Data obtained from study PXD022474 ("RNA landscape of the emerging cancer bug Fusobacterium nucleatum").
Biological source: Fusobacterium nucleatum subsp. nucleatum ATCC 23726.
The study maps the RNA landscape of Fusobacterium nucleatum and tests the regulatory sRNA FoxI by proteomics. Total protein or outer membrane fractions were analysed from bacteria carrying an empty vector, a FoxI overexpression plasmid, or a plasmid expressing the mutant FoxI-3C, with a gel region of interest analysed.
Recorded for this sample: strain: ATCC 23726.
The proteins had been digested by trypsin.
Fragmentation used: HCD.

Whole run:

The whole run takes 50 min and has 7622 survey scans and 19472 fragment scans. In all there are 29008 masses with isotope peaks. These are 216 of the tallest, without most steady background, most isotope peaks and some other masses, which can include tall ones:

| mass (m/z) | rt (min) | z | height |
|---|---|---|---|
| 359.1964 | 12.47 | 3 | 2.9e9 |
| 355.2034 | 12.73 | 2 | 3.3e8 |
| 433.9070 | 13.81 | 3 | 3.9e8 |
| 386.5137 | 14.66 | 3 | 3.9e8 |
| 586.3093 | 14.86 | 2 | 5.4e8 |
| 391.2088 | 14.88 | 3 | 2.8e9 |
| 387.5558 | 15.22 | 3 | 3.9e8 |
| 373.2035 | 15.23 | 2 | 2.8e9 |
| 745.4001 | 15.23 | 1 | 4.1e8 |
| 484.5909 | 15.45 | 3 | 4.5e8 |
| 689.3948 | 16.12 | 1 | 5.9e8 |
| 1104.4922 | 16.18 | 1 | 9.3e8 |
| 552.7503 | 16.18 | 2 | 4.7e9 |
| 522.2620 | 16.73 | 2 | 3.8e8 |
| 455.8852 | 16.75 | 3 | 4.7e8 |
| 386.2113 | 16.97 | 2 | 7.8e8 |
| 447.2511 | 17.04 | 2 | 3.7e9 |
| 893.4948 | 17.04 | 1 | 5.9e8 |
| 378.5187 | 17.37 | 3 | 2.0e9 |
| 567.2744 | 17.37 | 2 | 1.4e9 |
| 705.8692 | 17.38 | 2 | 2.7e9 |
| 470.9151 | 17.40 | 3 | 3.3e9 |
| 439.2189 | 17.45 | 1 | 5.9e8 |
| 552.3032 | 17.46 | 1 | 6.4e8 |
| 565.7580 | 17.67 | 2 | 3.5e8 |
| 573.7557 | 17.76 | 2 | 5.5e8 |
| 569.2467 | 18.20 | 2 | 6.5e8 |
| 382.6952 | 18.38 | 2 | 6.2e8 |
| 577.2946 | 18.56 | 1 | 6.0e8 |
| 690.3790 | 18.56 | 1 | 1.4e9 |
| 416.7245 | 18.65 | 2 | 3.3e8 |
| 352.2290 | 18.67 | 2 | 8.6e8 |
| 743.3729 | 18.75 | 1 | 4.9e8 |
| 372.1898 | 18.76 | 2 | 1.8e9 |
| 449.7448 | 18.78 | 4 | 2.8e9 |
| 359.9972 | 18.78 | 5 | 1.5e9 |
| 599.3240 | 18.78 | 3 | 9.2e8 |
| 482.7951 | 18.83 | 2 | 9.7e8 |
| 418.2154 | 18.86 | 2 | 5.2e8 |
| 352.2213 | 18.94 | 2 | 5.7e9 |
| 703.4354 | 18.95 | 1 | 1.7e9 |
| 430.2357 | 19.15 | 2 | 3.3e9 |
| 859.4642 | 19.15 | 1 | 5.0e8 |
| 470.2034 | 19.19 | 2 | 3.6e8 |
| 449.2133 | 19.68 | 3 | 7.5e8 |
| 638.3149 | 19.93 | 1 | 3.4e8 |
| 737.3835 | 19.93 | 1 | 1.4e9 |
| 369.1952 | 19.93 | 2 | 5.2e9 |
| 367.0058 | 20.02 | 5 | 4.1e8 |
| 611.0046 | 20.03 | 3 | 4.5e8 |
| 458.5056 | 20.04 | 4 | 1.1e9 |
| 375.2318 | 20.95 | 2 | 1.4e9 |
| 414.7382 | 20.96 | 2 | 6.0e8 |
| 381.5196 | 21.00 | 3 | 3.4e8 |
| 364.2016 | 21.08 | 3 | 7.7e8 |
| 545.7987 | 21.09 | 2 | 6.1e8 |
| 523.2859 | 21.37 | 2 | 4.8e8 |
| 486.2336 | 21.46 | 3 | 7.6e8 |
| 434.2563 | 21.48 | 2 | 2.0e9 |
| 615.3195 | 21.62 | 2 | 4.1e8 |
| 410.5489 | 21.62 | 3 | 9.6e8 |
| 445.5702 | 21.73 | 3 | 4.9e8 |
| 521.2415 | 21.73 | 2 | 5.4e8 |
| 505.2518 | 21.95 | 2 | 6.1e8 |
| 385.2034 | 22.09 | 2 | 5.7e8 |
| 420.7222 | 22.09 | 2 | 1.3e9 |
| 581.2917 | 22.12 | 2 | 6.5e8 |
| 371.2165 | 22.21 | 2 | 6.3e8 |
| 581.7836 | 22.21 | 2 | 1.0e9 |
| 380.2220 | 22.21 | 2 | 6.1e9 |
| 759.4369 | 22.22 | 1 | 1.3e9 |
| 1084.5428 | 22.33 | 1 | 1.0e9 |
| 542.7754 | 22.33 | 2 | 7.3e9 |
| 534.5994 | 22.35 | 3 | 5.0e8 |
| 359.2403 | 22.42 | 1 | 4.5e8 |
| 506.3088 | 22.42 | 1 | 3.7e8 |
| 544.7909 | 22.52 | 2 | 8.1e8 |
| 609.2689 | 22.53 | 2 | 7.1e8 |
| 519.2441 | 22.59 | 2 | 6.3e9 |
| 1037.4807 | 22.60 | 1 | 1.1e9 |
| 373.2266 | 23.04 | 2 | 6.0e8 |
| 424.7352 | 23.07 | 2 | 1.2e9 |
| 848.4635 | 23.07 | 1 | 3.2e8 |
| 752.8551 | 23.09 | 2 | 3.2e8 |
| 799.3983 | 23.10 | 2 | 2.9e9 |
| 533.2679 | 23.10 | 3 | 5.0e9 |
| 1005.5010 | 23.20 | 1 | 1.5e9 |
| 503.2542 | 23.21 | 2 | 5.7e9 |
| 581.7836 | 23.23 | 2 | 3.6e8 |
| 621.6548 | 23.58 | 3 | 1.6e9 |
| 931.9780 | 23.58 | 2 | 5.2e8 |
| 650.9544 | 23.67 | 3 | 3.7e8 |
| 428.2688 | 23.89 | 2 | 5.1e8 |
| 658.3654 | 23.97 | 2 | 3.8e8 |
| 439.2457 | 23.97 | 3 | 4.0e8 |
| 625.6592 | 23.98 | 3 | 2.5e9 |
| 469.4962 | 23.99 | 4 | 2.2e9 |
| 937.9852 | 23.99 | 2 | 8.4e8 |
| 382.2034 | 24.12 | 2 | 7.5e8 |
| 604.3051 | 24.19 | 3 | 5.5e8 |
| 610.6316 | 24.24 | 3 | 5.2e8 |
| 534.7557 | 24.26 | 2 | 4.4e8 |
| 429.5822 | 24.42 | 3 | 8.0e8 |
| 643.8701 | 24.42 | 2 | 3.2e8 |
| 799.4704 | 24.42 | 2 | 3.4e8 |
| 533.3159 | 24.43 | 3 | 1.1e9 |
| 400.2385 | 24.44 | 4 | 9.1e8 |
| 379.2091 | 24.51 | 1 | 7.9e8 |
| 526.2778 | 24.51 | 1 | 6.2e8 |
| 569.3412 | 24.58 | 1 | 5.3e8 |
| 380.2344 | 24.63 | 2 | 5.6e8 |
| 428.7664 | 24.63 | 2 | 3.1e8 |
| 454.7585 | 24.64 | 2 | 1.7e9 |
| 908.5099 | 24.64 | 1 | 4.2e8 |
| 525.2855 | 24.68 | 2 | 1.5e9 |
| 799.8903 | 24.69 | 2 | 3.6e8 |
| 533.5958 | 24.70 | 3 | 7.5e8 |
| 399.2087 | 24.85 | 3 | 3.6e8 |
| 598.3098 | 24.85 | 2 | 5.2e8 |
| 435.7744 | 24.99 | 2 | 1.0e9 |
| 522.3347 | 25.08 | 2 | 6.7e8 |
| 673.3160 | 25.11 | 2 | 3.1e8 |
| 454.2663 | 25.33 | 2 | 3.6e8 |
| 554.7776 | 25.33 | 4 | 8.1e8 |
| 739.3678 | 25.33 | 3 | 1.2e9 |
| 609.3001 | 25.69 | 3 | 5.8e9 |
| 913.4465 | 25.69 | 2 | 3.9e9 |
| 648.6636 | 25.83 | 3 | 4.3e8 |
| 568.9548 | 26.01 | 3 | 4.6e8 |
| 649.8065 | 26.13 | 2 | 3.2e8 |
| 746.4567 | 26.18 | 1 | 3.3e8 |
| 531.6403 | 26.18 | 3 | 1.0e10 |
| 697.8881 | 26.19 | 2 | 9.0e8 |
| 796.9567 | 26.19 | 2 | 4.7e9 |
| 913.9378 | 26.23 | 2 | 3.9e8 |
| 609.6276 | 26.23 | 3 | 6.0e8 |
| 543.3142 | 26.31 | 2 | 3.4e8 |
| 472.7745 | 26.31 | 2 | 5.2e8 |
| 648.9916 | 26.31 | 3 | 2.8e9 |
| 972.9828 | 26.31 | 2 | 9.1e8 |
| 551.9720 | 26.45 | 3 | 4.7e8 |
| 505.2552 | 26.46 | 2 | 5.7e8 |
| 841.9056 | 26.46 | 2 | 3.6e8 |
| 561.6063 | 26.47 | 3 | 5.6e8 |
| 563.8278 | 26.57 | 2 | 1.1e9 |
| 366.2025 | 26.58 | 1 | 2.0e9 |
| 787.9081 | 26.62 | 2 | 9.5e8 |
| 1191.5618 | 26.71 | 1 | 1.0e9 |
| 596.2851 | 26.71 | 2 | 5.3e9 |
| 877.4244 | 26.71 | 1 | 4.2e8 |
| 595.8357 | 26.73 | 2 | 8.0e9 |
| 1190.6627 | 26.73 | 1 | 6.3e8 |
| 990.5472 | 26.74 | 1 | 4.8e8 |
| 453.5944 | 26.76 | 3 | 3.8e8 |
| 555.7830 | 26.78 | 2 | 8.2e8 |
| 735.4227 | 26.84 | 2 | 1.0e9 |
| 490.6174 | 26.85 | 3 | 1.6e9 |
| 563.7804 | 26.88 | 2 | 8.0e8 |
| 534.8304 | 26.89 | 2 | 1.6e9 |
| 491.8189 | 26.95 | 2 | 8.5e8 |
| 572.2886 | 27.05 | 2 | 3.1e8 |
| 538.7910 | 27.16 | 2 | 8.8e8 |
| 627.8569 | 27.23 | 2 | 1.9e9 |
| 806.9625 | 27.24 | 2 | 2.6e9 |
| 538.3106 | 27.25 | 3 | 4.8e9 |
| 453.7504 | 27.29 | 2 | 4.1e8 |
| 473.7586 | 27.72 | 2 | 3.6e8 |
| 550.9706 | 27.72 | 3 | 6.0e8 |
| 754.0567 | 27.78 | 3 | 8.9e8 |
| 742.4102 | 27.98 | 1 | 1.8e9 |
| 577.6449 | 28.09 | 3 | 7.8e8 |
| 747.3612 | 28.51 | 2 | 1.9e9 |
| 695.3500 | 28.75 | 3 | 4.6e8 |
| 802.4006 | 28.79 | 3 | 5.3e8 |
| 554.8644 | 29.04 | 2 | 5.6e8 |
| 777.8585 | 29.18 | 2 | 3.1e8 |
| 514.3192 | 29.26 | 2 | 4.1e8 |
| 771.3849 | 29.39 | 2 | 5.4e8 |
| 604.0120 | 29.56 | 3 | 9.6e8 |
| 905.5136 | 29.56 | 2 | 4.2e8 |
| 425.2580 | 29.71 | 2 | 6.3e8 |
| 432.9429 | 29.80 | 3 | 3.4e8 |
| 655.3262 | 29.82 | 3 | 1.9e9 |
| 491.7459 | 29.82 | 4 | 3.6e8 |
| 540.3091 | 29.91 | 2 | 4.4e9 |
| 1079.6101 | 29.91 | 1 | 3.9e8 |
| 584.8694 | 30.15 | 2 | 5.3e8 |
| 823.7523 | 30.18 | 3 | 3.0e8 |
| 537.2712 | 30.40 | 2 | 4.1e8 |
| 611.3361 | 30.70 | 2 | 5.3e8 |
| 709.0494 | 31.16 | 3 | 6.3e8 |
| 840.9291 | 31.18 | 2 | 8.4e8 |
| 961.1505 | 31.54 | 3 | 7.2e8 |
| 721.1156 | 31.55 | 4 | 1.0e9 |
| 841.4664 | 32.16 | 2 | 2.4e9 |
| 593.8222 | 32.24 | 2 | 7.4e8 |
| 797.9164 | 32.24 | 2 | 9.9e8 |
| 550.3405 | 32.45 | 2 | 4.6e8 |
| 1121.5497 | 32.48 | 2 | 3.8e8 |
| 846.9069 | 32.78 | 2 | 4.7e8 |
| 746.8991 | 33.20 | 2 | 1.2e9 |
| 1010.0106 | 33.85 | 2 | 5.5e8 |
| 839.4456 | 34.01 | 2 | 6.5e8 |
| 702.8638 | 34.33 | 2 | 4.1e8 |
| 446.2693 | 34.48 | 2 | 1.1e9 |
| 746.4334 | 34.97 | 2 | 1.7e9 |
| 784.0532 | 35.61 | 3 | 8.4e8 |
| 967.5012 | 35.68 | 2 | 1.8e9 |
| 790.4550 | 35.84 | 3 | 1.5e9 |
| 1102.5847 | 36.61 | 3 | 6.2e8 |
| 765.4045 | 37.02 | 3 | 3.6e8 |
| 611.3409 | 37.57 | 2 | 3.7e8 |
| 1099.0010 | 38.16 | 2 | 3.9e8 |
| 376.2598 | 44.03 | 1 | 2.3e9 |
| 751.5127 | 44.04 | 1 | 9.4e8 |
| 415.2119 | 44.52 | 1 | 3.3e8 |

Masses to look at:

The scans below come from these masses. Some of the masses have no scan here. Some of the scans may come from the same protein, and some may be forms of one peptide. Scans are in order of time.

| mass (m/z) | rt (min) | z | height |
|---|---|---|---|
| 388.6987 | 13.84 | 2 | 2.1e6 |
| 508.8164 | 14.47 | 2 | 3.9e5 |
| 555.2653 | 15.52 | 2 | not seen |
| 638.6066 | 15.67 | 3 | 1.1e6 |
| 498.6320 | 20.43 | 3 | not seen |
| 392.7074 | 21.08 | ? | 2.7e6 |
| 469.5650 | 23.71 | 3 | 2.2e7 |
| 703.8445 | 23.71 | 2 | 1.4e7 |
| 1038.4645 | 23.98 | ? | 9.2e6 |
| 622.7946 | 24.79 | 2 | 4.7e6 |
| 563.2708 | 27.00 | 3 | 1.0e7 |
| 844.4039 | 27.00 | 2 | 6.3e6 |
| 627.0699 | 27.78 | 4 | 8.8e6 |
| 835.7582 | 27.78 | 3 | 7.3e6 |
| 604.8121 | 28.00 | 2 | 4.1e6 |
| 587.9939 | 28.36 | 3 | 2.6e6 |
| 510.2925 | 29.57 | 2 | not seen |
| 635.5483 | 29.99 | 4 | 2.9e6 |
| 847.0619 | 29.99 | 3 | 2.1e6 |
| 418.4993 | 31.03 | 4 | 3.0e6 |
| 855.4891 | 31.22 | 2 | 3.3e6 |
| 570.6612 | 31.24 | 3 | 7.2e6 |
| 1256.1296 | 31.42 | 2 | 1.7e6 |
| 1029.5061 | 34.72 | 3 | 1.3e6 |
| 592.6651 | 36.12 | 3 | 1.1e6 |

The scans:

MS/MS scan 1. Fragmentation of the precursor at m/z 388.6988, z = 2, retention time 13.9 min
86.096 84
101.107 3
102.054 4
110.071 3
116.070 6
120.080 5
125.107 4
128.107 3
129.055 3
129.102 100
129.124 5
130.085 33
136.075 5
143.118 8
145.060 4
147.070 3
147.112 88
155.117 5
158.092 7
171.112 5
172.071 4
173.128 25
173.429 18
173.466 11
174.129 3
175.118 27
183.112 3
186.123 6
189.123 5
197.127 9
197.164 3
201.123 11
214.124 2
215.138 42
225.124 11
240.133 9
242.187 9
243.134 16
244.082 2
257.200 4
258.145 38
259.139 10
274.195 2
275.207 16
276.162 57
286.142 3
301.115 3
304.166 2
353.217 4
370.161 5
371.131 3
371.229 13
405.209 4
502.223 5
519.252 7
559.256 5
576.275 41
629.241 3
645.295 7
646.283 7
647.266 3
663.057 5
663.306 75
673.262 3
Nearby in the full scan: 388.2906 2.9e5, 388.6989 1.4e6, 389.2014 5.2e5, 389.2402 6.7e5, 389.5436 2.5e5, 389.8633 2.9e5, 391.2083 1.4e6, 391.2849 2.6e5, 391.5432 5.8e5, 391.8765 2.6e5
Ion assignments: y(1) = 175.118, y(3) = 405.209, y(4) = 519.252, y(5) = 576.275, y(6) = 663.306, b(2) = 201.123, b(3) = 258.145, y(1)-NH3 = 158.092, y(2)-NH3 = 259.139, y(4)-NH3 = 502.223, y(6)-H2O = 645.295, y(6)-NH3 = 646.283, b(2)-H2O = 183.112, b(3)-H2O = 240.133, a(2) = 173.128, internal SG = 145.060, internal GN = 172.071, internal GNE = 301.115, imm. L/I = 86.096, imm. E = 102.054, a(2) 13C = 174.129
Peptide matches:
  LSGNETR (secure, 99%)
Protein: Succinylglutamate desuccinylase/aspartoacylase family protein (HMPREF0397_1613, D5REH8)

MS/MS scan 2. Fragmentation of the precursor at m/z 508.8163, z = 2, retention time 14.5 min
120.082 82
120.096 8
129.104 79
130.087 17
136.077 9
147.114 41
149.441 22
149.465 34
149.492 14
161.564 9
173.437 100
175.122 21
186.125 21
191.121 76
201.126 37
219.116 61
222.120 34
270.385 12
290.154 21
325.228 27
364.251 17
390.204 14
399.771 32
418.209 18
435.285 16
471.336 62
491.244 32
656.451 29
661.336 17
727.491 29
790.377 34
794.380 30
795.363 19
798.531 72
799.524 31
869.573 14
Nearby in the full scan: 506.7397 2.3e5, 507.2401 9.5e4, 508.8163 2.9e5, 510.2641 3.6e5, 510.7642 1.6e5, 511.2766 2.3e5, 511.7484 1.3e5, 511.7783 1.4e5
Ion assignments: y(1) = 147.114, y(4) = 471.336, y(6) = 656.451, y(7) = 727.491, y(7)(2+) = 364.251, y(8) = 798.531, y(8)(2+) = 399.771, y(9) = 869.573, y(9)(2+) = 435.285, b(2) = 219.116, b(3) = 290.154, b(5) = 418.209, y(1)-H2O = 129.104, y(1)-NH3 = 130.087, a(2) = 191.121, internal GK = 186.125, internal KPV = 325.228, imm. F = 120.082
Peptide matches:
  FAAAGKPVKK (secure, 99%)
Protein: Pyruvate synthase (nifJ, D5RD18)

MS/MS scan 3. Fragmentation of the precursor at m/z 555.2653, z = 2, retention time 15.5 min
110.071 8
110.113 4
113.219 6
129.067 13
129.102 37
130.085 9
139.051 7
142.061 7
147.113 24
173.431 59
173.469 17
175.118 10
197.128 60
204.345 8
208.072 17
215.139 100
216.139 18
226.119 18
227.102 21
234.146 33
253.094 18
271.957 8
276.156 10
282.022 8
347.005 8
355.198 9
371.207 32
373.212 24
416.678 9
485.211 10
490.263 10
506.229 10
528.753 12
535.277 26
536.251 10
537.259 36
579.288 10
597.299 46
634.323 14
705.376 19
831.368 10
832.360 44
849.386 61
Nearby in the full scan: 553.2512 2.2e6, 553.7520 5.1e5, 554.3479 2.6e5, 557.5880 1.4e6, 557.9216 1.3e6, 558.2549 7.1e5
Ion assignments: none
Peptide matches: no reliable match

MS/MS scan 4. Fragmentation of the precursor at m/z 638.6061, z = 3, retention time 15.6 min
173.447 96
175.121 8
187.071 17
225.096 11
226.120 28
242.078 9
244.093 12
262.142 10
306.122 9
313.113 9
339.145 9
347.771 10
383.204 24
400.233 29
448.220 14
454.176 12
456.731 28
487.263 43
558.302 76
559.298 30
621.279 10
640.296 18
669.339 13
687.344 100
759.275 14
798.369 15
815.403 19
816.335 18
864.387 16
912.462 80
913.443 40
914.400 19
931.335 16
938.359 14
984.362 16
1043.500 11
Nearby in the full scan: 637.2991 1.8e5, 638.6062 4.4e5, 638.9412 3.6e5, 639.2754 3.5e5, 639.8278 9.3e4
Ion assignments: y(1) = 175.121, y(3) = 400.233, y(4) = 487.263, y(5) = 558.302, y(6) = 687.344, y(7) = 815.403, y(8) = 912.462, y(8)(2+) = 456.731, y(16)(2+) = 864.387, b(2) = 187.071, b(3) = 244.093, y(3)-NH3 = 383.204, y(6)-H2O = 669.339, y(7)-NH3 = 798.369, y(8)-NH3(2+) = 448.220, b(4)-H2O = 313.113, b(10)-CH4SO = 938.359, b(10)-H2O = 984.362, internal PQ = 226.120
Peptide matches:
  AN[+0.9840]GSAM[+15.9949]SHNDPQEASPQR (probable, 90%)
Protein: Succinylglutamate desuccinylase/aspartoacylase family protein (HMPREF0397_1613, D5REH8)

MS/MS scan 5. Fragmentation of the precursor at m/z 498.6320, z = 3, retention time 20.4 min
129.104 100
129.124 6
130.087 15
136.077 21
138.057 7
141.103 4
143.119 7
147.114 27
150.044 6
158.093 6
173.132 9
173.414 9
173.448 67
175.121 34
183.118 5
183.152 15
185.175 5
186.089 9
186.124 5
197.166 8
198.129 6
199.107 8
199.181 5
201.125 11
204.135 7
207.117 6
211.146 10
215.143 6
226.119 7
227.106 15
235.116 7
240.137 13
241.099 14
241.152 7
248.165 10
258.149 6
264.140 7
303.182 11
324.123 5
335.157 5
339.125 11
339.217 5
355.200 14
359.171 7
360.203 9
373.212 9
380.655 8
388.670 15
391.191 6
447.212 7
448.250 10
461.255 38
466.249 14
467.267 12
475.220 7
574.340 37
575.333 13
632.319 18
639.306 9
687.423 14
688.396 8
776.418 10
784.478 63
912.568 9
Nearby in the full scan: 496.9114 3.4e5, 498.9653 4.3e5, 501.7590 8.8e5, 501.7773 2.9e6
Ion assignments: y(1) = 175.121, y(2) = 303.182, y(3) = 360.203, y(4) = 461.255, y(5) = 574.340, y(6) = 687.423, y(7) = 784.478, y(8) = 912.568, y(1)-NH3 = 158.093, internal PEK = 355.200
Peptide matches:
  KLNPEKPLITGQR (secure, 99%)
Protein: V-type ATP synthase alpha chain (ntpA, D5RFM7)

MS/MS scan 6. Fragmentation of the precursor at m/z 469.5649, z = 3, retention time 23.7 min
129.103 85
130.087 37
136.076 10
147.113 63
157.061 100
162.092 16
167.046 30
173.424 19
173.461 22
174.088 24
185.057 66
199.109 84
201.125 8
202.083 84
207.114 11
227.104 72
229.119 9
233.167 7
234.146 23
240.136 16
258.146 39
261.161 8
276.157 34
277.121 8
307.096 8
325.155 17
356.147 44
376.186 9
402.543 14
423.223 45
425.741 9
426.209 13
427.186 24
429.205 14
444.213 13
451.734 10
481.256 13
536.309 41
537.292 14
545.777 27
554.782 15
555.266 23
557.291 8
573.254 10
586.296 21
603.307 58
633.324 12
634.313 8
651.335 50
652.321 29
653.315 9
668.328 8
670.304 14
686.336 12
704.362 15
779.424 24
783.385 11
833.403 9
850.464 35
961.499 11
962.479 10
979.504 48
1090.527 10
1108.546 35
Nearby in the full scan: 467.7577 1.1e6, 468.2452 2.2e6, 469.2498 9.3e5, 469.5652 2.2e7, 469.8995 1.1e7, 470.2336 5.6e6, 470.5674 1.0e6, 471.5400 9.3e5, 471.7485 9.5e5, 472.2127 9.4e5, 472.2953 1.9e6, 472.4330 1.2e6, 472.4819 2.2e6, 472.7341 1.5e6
Ion assignments: y(1) = 147.113, y(2) = 276.157, y(3) = 423.223, y(4) = 536.309, y(5) = 651.335, y(6) = 779.424, y(7) = 850.464, y(7)(2+) = 425.741, y(8) = 979.504, y(9) = 1108.546, y(9)(2+) = 554.782, y(10)(2+) = 603.307, y(10)(3+) = 402.543, b(2) = 202.083, y(1)-H2O = 129.103, y(1)-NH3 = 130.087, y(2)-H2O = 258.146, y(5)-H2O = 633.324, y(5)-NH3 = 634.313, y(8)-H2O = 961.499, y(8)-NH3 = 962.479, y(8)-H2O(2+) = 481.256, y(9)-H2O = 1090.527, y(9)-H2O(2+) = 545.777, b(2)-NH3 = 185.057, b(8)-H2O(2+) = 427.186, a(2) = 174.088, internal PE-CO = 199.109, internal DL-CO = 201.125, internal PE = 227.104, internal DL = 229.119, internal LF-CO = 233.167, internal LF = 261.161, internal FE = 277.121, internal PEE = 356.147, internal DLF = 376.186, internal EAKD = 444.213, internal PEEAKD = 670.304
Peptide matches:
  SNPEEAKDLFEK (secure, 99%)
Protein: Pyruvate synthase (nifJ, D5RD18)

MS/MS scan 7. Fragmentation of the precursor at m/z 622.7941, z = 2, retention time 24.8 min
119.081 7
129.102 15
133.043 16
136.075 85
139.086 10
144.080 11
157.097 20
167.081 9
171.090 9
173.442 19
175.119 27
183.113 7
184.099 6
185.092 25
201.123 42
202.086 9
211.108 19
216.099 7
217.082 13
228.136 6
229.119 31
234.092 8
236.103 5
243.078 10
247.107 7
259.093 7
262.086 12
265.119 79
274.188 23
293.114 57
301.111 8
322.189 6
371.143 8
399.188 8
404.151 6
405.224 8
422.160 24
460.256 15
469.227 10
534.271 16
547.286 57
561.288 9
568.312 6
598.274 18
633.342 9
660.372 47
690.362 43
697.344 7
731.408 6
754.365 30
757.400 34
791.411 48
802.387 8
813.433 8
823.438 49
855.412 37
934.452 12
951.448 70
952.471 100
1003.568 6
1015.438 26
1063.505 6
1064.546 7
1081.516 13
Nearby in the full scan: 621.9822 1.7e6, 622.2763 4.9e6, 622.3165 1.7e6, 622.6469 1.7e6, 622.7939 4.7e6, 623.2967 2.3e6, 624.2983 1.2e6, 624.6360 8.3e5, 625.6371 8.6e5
Ion assignments: y(1) = 175.119, y(2) = 274.188, y(4) = 460.256, y(5) = 547.286, y(6) = 660.372, y(7) = 823.438, y(8) = 952.471, y(9) = 1081.516, b(2) = 293.114, b(3) = 422.160, y(8)-H2O = 934.452, y(9)-H2O = 1063.505, b(3)-H2O = 404.151, a(2) = 265.119, internal LS-H2O = 183.113, internal LS = 201.123, internal EV-H2O = 211.108, internal EV = 229.119, internal EE = 259.093, imm. Y = 136.075
Peptide matches:
  YEEYLSGEVR (secure, 99%)
Protein: Pyruvate synthase (nifJ, D5RD18)

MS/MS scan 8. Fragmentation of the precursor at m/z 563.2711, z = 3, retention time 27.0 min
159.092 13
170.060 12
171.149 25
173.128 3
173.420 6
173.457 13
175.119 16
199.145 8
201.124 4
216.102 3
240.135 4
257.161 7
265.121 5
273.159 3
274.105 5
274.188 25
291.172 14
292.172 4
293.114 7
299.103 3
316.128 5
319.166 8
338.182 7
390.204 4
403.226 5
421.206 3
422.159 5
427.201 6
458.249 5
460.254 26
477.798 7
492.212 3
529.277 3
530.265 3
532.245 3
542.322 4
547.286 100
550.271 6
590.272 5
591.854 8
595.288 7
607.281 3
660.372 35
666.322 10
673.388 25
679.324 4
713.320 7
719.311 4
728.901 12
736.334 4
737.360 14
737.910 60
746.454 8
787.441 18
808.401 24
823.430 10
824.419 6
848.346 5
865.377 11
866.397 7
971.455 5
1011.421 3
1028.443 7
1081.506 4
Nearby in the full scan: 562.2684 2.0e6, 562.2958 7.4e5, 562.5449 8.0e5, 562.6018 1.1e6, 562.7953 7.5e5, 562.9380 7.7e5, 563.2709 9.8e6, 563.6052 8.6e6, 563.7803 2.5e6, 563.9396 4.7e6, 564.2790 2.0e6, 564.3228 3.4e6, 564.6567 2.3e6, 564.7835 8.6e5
Compared with scan 7, the neutral mass is about 443.22 Da heavier. Shared peaks include that scan's y(1), y(2), y(4), y(5), y(6), y(7) and y(9). Moved by the same mass: that scan's b(2) to 736.334 (b(5) here), b(3) to 865.377 (b(6) here).
Ion assignments: y(1) = 175.119, y(2) = 274.188, y(3) = 403.226, y(4) = 460.254, y(5) = 547.286, y(6) = 660.372, y(7) = 823.430, y(9) = 1081.506, b(2) = 316.128, b(4) = 607.281, b(5) = 736.334, b(6) = 865.377, b(7) = 1028.443, y(2)-NH3 = 257.161, y(5)-H2O = 529.277, y(5)-NH3 = 530.265, b(3)-NH3 = 427.201, b(4)-NH3 = 590.272, b(5)-NH3 = 719.311, b(6)-NH3 = 848.346, b(7)-NH3 = 1011.421, internal LS-CO = 173.128, internal LS = 201.124, internal YE-CO = 265.121, internal SGE = 274.105, internal YE = 293.114, internal EKY = 421.206, internal YEE = 422.159, imm. W = 159.092
Peptide matches:
  WEKYEEYLSGEVR (secure, 99%)
Protein: Pyruvate synthase (nifJ, D5RD18)

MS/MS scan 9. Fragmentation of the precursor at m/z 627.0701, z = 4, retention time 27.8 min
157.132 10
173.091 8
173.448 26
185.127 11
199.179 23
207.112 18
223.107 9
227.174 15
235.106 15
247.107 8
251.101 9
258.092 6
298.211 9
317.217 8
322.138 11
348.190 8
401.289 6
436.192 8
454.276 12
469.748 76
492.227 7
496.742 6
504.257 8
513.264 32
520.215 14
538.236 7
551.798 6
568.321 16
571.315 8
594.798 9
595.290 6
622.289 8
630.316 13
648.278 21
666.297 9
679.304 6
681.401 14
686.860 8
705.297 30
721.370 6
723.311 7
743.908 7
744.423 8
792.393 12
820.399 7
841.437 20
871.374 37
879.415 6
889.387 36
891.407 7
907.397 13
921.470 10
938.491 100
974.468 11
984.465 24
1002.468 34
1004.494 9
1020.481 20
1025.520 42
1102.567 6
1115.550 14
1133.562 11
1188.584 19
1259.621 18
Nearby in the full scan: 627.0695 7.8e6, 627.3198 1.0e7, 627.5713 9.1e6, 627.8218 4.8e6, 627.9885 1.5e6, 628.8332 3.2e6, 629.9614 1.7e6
Ion assignments: y(3) = 317.217, y(4) = 454.276, y(5) = 568.321, y(6) = 681.401, y(7) = 841.437, y(8) = 938.491, y(8)(2+) = 469.748, y(9) = 1025.520, y(9)(2+) = 513.264, y(10) = 1188.584, y(10)(2+) = 594.798, y(11) = 1259.621, y(11)(2+) = 630.316, y(12)(2+) = 686.860, b(7) = 723.311, b(9) = 907.397, b(10) = 1020.481, b(11) = 1133.562, y(8)-NH3 = 921.470, y(9)-H2O(2+) = 504.257, b(5)-H2O = 520.215, b(6)-H2O = 648.278, b(7)-H2O = 705.297, b(9)-H2O = 889.387, b(10)-H2O = 1002.468, b(11)-H2O = 1115.550, a(2) = 173.091, internal IA-CO = 157.132, internal IA = 185.127, internal II-CO = 199.179, internal AY-CO = 207.112, internal YS-CO = 223.107, internal II = 227.174, internal AY = 235.106, internal YS = 251.101, internal PC[+57.0215] = 258.092, internal IIA = 298.211, internal AYS = 322.138, internal IAY = 348.190, internal PC[+57.0215]INHG = 679.304
Peptide matches:
  EAEAHQGPSIIIAYSPC[+57.0215]INHGIK (secure, 99%)
Protein: Pyruvate synthase (nifJ, D5RD18)

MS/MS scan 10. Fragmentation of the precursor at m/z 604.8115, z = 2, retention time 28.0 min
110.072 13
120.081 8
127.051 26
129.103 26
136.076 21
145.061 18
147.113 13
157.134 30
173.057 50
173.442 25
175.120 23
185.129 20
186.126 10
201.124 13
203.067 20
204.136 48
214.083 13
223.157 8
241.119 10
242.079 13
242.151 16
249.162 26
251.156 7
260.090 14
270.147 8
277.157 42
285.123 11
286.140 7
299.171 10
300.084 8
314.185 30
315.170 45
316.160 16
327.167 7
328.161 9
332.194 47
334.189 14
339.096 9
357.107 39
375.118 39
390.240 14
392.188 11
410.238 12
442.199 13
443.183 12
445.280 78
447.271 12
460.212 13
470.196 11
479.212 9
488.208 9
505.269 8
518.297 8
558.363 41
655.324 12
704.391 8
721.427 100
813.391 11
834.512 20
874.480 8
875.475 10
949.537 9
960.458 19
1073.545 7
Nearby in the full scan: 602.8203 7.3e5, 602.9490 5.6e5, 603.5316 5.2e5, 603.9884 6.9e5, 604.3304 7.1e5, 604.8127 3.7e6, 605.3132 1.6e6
Ion assignments: y(1) = 147.113, y(2) = 204.136, y(3) = 332.194, y(4) = 445.280, y(5) = 558.363, y(6) = 721.427, y(7) = 834.512, y(8) = 949.537, b(2) = 173.057, b(3) = 260.090, b(4) = 375.118, b(5) = 488.208, y(1)-H2O = 129.103, y(2)-H2O = 186.126, y(3)-H2O = 314.185, y(3)-NH3 = 315.170, b(3)-H2O = 242.079, b(4)-H2O = 357.107, b(5)-H2O = 470.196, a(2) = 145.061, internal DS = 203.067, internal LQ = 242.151, internal IY-CO = 249.162, internal IY = 277.157, internal LQG = 299.171, internal IYI = 390.240, internal SDIY = 479.212, internal DIYI = 505.269, internal YILQ = 518.297, imm. Y = 136.076
Peptide matches:
  GDSDIYILQGK (secure, 99%)
Protein: Succinylglutamate desuccinylase/aspartoacylase family protein (HMPREF0397_1613, D5REH8)

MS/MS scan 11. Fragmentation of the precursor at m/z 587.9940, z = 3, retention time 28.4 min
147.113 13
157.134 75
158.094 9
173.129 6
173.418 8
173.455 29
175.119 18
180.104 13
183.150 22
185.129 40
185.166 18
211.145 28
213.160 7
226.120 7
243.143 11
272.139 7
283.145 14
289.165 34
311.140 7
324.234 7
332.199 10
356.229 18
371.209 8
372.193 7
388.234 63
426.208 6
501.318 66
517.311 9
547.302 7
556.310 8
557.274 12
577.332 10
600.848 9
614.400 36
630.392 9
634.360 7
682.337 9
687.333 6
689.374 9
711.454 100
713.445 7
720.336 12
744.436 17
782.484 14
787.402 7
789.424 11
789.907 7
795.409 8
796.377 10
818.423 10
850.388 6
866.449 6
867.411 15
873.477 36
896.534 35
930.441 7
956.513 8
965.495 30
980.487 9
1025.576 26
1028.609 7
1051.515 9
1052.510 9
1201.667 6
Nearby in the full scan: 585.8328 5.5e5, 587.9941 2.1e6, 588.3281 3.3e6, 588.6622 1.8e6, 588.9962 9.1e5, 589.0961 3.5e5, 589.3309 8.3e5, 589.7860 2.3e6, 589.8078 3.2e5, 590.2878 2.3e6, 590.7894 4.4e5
Ion assignments: y(1) = 175.119, y(3) = 289.165, y(4) = 388.234, y(5) = 501.318, y(6) = 614.400, y(7) = 711.454, y(7)(2+) = 356.229, y(8) = 782.484, y(9) = 896.534, y(10) = 1025.576, y(11)(2+) = 577.332, y(12)(2+) = 634.360, y(14)(2+) = 789.424, b(2) = 185.129, b(3) = 332.199, b(7) = 866.449, b(8) = 980.487, b(9) = 1051.515, y(1)-NH3 = 158.094, y(3)-NH3 = 272.139, y(4)-NH3 = 371.209, a(2) = 157.134, internal PL-CO = 183.150, internal IV-CO = 185.166, internal PL = 211.145, internal IV = 213.160, internal FY-CO = 283.145, internal FY = 311.140, b(9) 13C = 1052.510
Peptide matches:
  ALFYNKENAPLIVGGR (secure, 99%)
Protein: Pyruvate synthase (nifJ, D5RD18)

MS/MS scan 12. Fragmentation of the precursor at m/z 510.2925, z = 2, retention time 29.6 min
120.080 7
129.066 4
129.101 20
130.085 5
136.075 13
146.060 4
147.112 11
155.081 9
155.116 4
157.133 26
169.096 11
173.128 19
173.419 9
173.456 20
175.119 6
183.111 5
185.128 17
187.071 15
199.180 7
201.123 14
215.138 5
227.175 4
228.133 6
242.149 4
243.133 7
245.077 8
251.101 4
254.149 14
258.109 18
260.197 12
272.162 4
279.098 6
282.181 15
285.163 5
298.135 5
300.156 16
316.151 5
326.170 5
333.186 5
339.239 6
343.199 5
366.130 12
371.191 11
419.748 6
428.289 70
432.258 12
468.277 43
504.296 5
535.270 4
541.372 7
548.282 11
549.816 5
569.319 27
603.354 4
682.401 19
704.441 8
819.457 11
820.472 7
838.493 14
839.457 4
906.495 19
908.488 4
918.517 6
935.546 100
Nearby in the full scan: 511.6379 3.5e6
Ion assignments: y(1) = 147.112, y(2) = 260.197, y(4) = 428.289, y(5) = 541.372, y(6) = 704.441, y(7) = 819.457, y(8) = 906.495, b(2) = 201.123, b(3) = 316.151, y(1)-H2O = 129.101, y(1)-NH3 = 130.085, b(2)-H2O = 183.111, a(2) = 173.128, internal LPA = 282.181, internal SDY = 366.130, imm. Y = 136.075
Peptide matches:
  LSDYLPALK (secure, 99%)
Protein: Succinylglutamate desuccinylase/aspartoacylase family protein (HMPREF0397_1613, D5REH8)

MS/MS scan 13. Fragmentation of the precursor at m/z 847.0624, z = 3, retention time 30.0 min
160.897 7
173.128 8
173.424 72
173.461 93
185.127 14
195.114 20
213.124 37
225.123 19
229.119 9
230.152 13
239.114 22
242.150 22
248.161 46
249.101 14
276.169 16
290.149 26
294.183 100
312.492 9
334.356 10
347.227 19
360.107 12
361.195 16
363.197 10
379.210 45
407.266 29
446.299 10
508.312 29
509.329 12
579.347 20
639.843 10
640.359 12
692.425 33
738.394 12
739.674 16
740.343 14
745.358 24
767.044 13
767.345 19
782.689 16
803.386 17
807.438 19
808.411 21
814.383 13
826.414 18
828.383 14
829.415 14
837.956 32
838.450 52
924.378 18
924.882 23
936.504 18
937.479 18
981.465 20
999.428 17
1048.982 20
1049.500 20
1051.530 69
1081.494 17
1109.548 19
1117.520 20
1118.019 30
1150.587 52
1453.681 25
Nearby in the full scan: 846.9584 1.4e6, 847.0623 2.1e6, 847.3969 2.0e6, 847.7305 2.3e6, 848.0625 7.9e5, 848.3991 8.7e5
Ion assignments: y(2) = 294.183, y(3) = 407.266, y(4) = 508.312, y(5) = 579.347, y(6) = 692.425, y(8) = 936.504, y(9) = 1051.530, y(10) = 1150.587, y(11)(2+) = 639.843, b(2) = 242.150, b(3) = 379.210, b(8) = 999.428, b(15)(2+) = 924.378, y(2)-H2O = 276.169, b(2)-NH3 = 225.123, b(3)-H2O = 361.195, internal DED = 360.107, b(15)(2+) 13C = 924.882
Peptide matches:
  IQHTM[+15.9949]EENM[+15.9949]DKVDEDIATLFK (secure, 99%)
Protein: Pyruvate synthase (nifJ, D5RD18)

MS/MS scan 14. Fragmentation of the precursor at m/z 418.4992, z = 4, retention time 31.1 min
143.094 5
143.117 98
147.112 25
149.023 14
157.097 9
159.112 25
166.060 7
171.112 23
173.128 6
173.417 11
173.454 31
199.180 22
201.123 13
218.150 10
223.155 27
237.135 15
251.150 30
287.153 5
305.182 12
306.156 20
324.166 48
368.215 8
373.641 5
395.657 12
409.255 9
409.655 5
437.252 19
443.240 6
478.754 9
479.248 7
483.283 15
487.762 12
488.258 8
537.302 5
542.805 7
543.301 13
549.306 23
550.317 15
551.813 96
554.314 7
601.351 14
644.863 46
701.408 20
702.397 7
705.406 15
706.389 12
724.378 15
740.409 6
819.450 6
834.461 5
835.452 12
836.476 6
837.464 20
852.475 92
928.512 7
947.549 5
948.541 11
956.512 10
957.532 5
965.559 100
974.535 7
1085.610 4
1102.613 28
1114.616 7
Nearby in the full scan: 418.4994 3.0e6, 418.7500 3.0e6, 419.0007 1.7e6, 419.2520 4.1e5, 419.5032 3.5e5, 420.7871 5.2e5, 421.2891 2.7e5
Ion assignments: y(1) = 147.112, y(2) = 218.150, y(3) = 305.182, y(5) = 549.306, y(6) = 705.406, y(7) = 852.475, y(8) = 965.559, y(8)(2+) = 483.283, y(9) = 1102.613, y(9)(2+) = 551.813, y(9)(3+) = 368.215, y(10)(2+) = 601.351, y(11)(2+) = 644.863, y(12)(2+) = 701.408, b(2) = 157.097, y(2)-NH3 = 201.123, y(7)-H2O = 834.461, y(7)-NH3 = 835.452, y(8)-H2O = 947.549, y(8)-NH3 = 948.541, y(9)-H2O(2+) = 542.805, y(9)-NH3(2+) = 543.301, internal GL-CO = 143.117, internal GL = 171.112, internal HL-CO = 223.155, internal VH = 237.135, internal HL = 251.150, internal SVH-H2O = 306.156, internal SVH = 324.166, internal ISVH = 437.252
Peptide matches:
  VGLISVHLFRPFSAK (secure, 99%)
Protein: Pyruvate synthase (nifJ, D5RD18)

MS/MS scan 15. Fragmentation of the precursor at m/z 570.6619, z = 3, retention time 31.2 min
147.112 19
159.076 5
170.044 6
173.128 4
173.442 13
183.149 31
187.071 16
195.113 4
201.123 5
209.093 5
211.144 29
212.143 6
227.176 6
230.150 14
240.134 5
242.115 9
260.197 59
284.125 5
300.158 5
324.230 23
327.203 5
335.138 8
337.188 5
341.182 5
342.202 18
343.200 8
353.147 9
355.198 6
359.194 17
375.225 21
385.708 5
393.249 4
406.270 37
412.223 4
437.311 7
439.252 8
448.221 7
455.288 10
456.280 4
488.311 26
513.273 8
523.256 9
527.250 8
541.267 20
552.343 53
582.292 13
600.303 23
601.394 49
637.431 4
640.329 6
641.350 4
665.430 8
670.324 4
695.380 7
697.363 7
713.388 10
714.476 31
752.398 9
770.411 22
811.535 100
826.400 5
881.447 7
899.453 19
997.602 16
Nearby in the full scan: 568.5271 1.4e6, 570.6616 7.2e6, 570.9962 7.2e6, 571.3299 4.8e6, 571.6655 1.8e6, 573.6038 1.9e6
Ion assignments: y(1) = 147.112, y(2) = 260.197, y(3) = 375.225, y(4) = 488.311, y(5) = 601.394, y(6) = 714.476, y(7) = 811.535, y(7)(2+) = 406.270, y(9) = 997.602, b(2) = 230.150, b(3) = 359.194, b(5) = 513.273, b(6) = 600.303, b(7) = 713.388, b(8) = 770.411, b(8)(2+) = 385.708, b(9) = 899.453, b(2)-H2O = 212.143, b(3)-H2O = 341.182, b(6)-H2O = 582.292, b(7)-H2O = 695.380, b(8)-H2O = 752.398, b(9)-H2O = 881.447, internal GE-CO = 159.076, internal SL-CO = 173.128, internal PL-CO = 183.149, internal GE = 187.071, internal SL = 201.123, internal PL = 211.144, internal LL = 227.176, internal PGS = 242.115, internal EPG = 284.125, internal LGE = 300.158, internal PLL = 324.230, internal KEP-H2O = 337.188, internal LLD = 342.202, internal KEP = 355.198, internal KEPG = 412.223, internal LLLD = 455.288, internal PGSLGE = 541.267, internal PLLLD = 552.343, internal PLLLDI = 665.430
Peptide matches:
  TKEPGSLGEPLLLDIK (secure, 99%)
Protein: Pyruvate synthase (nifJ, D5RD18)

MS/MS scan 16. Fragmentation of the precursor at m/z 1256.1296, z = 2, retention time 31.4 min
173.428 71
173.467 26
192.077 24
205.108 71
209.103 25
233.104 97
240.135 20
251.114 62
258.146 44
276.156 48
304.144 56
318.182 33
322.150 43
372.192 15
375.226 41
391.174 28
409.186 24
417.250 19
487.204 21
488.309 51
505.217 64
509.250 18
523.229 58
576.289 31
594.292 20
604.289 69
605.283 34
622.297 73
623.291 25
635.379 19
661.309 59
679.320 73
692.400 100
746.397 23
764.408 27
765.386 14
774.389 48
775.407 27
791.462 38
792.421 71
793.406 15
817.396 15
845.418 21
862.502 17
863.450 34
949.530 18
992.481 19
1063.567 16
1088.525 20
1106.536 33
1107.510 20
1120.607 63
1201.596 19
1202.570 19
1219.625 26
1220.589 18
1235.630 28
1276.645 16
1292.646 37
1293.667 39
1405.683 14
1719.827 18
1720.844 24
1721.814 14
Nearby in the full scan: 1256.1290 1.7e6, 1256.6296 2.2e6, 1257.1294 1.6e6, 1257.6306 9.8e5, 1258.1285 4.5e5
Ion assignments: none
Peptide matches: not identified

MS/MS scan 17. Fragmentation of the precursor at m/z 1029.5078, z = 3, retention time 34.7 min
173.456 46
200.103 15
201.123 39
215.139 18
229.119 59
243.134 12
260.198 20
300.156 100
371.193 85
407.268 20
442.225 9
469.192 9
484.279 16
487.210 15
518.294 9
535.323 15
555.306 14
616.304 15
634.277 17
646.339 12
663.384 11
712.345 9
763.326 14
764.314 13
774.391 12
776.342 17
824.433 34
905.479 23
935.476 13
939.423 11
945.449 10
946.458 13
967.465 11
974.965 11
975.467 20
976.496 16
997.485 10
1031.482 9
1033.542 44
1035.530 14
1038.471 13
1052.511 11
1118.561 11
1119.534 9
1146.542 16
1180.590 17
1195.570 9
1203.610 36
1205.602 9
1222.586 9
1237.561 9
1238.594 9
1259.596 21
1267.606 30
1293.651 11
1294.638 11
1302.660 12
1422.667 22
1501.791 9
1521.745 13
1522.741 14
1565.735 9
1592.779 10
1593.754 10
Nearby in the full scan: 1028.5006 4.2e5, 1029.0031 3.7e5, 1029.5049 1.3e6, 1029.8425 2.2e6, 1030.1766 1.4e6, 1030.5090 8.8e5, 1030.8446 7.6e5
Ion assignments: y(2) = 260.198, y(3) = 407.268, y(4) = 535.323, y(5) = 663.384, y(7) = 905.479, y(9) = 1033.542, y(10) = 1180.590, y(11) = 1267.606, b(2) = 229.119, b(3) = 300.156, b(4) = 371.193, b(5) = 484.279, b(6) = 555.306, b(11) = 1146.542, b(12) = 1259.596, b(13) = 1422.667, b(14) = 1521.745, b(15) = 1592.779, y(4)-NH3 = 518.294, y(11)-CH4SO = 1203.610, y(14)-H2O(2+) = 774.391, b(18)-NH3(2+) = 945.449, a(2) = 201.123, internal AQ = 200.103, b(14) 13C = 1522.741
Peptide matches:
  DLAAIAM[+15.9949]SYGHIYVAQVSM[+15.9949]GANQQQFIK (secure, 99%)
Protein: Pyruvate synthase (nifJ, D5RD18)

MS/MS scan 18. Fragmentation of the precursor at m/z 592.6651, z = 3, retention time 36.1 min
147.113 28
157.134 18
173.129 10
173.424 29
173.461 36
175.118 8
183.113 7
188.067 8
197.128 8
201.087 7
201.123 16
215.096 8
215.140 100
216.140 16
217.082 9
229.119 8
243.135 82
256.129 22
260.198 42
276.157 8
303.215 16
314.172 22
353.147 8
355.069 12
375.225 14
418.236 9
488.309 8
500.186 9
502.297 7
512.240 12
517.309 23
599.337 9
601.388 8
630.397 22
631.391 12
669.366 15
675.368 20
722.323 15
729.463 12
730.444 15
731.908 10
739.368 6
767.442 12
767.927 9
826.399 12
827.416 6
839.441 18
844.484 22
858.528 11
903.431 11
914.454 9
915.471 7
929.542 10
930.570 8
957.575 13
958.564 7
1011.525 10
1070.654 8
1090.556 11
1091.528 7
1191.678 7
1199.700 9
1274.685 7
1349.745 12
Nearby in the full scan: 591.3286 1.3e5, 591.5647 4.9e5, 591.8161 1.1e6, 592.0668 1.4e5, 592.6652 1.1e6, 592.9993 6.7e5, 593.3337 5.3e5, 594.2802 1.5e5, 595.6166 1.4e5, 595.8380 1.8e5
Ion assignments: y(1) = 147.113, y(2) = 260.198, y(3) = 375.225, y(4) = 488.309, y(5) = 601.388, y(6) = 730.444, y(7) = 858.528, y(10) = 1191.678, y(12) = 1349.745, y(12)(2+) = 675.368, y(13)(2+) = 731.908, y(14)(2+) = 767.442, b(2) = 243.135, b(3) = 314.172, y(11)-H2O = 1274.685, a(2) = 215.140, internal EA = 201.087, internal LD-CO = 201.123, internal TD = 217.082, internal LD = 229.119
Peptide matches:
  LEALGTDFAKEILDLK (secure, 99%)
Protein: Pyruvate synthase (nifJ, D5RD18)

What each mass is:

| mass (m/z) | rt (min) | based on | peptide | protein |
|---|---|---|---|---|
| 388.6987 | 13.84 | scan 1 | LSGNETR | Succinylglutamate desuccinylase/aspartoacylase family protein (D5REH8) |
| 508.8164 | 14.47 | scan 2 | FAAAGKPVKK | nifJ |
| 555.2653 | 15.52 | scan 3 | unlabelled | - |
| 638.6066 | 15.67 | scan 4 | AN[+0.9840]GSAM[+15.9949]SHNDPQEASPQR | Succinylglutamate desuccinylase/aspartoacylase family protein (D5REH8) |
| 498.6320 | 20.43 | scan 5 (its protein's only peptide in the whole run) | KLNPEKPLITGQR | ntpA (rests on one peptide) |
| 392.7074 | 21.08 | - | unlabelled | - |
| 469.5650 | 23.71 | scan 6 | SNPEEAKDLFEK | nifJ |
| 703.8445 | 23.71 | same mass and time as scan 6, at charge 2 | SNPEEAKDLFEK | nifJ |
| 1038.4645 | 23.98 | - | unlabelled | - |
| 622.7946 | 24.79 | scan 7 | YEEYLSGEVR | nifJ |
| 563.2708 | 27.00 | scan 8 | WEKYEEYLSGEVR | nifJ |
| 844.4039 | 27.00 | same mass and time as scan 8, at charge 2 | WEKYEEYLSGEVR | nifJ |
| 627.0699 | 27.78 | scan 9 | EAEAHQGPSIIIAYSPC[+57.0215]INHGIK | nifJ |
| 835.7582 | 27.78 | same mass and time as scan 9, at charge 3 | EAEAHQGPSIIIAYSPC[+57.0215]INHGIK | nifJ |
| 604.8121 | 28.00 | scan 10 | GDSDIYILQGK | Succinylglutamate desuccinylase/aspartoacylase family protein (D5REH8) |
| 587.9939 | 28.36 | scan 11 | ALFYNKENAPLIVGGR | nifJ |
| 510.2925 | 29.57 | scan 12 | LSDYLPALK | Succinylglutamate desuccinylase/aspartoacylase family protein (D5REH8) |
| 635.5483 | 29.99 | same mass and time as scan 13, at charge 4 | IQHTM[+15.9949]EENM[+15.9949]DKVDEDIATLFK | nifJ |
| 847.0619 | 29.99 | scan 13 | IQHTM[+15.9949]EENM[+15.9949]DKVDEDIATLFK | nifJ |
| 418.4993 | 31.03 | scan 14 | VGLISVHLFRPFSAK | nifJ |
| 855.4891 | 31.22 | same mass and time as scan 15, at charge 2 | TKEPGSLGEPLLLDIK | nifJ |
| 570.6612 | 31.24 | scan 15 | TKEPGSLGEPLLLDIK | nifJ |
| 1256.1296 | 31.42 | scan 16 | unlabelled | - |
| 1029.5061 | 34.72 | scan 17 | DLAAIAM[+15.9949]SYGHIYVAQVSM[+15.9949]GANQQQFIK | nifJ |
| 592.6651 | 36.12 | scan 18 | LEALGTDFAKEILDLK | nifJ |

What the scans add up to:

- Scans 1, 4, 10 and 12: 4 peptides of Succinylglutamate desuccinylase/aspartoacylase family protein (HMPREF0397_1613, D5REH8). These scans cover residues 47-55, 59-69, 112-129 and 169-175 of its 378 residues.
- Scans 2, 6, 7, 8, 9, 11, 13, 14, 15, 17 and 18: 11 peptides of Pyruvate synthase (nifJ, D5RD18). These scans cover residues 297-311, 330-361, 900-920, 943-958, 1022-1031, 1033-1060, 1064-1086, 1131-1143 and 1150-1161 of its 1188 residues.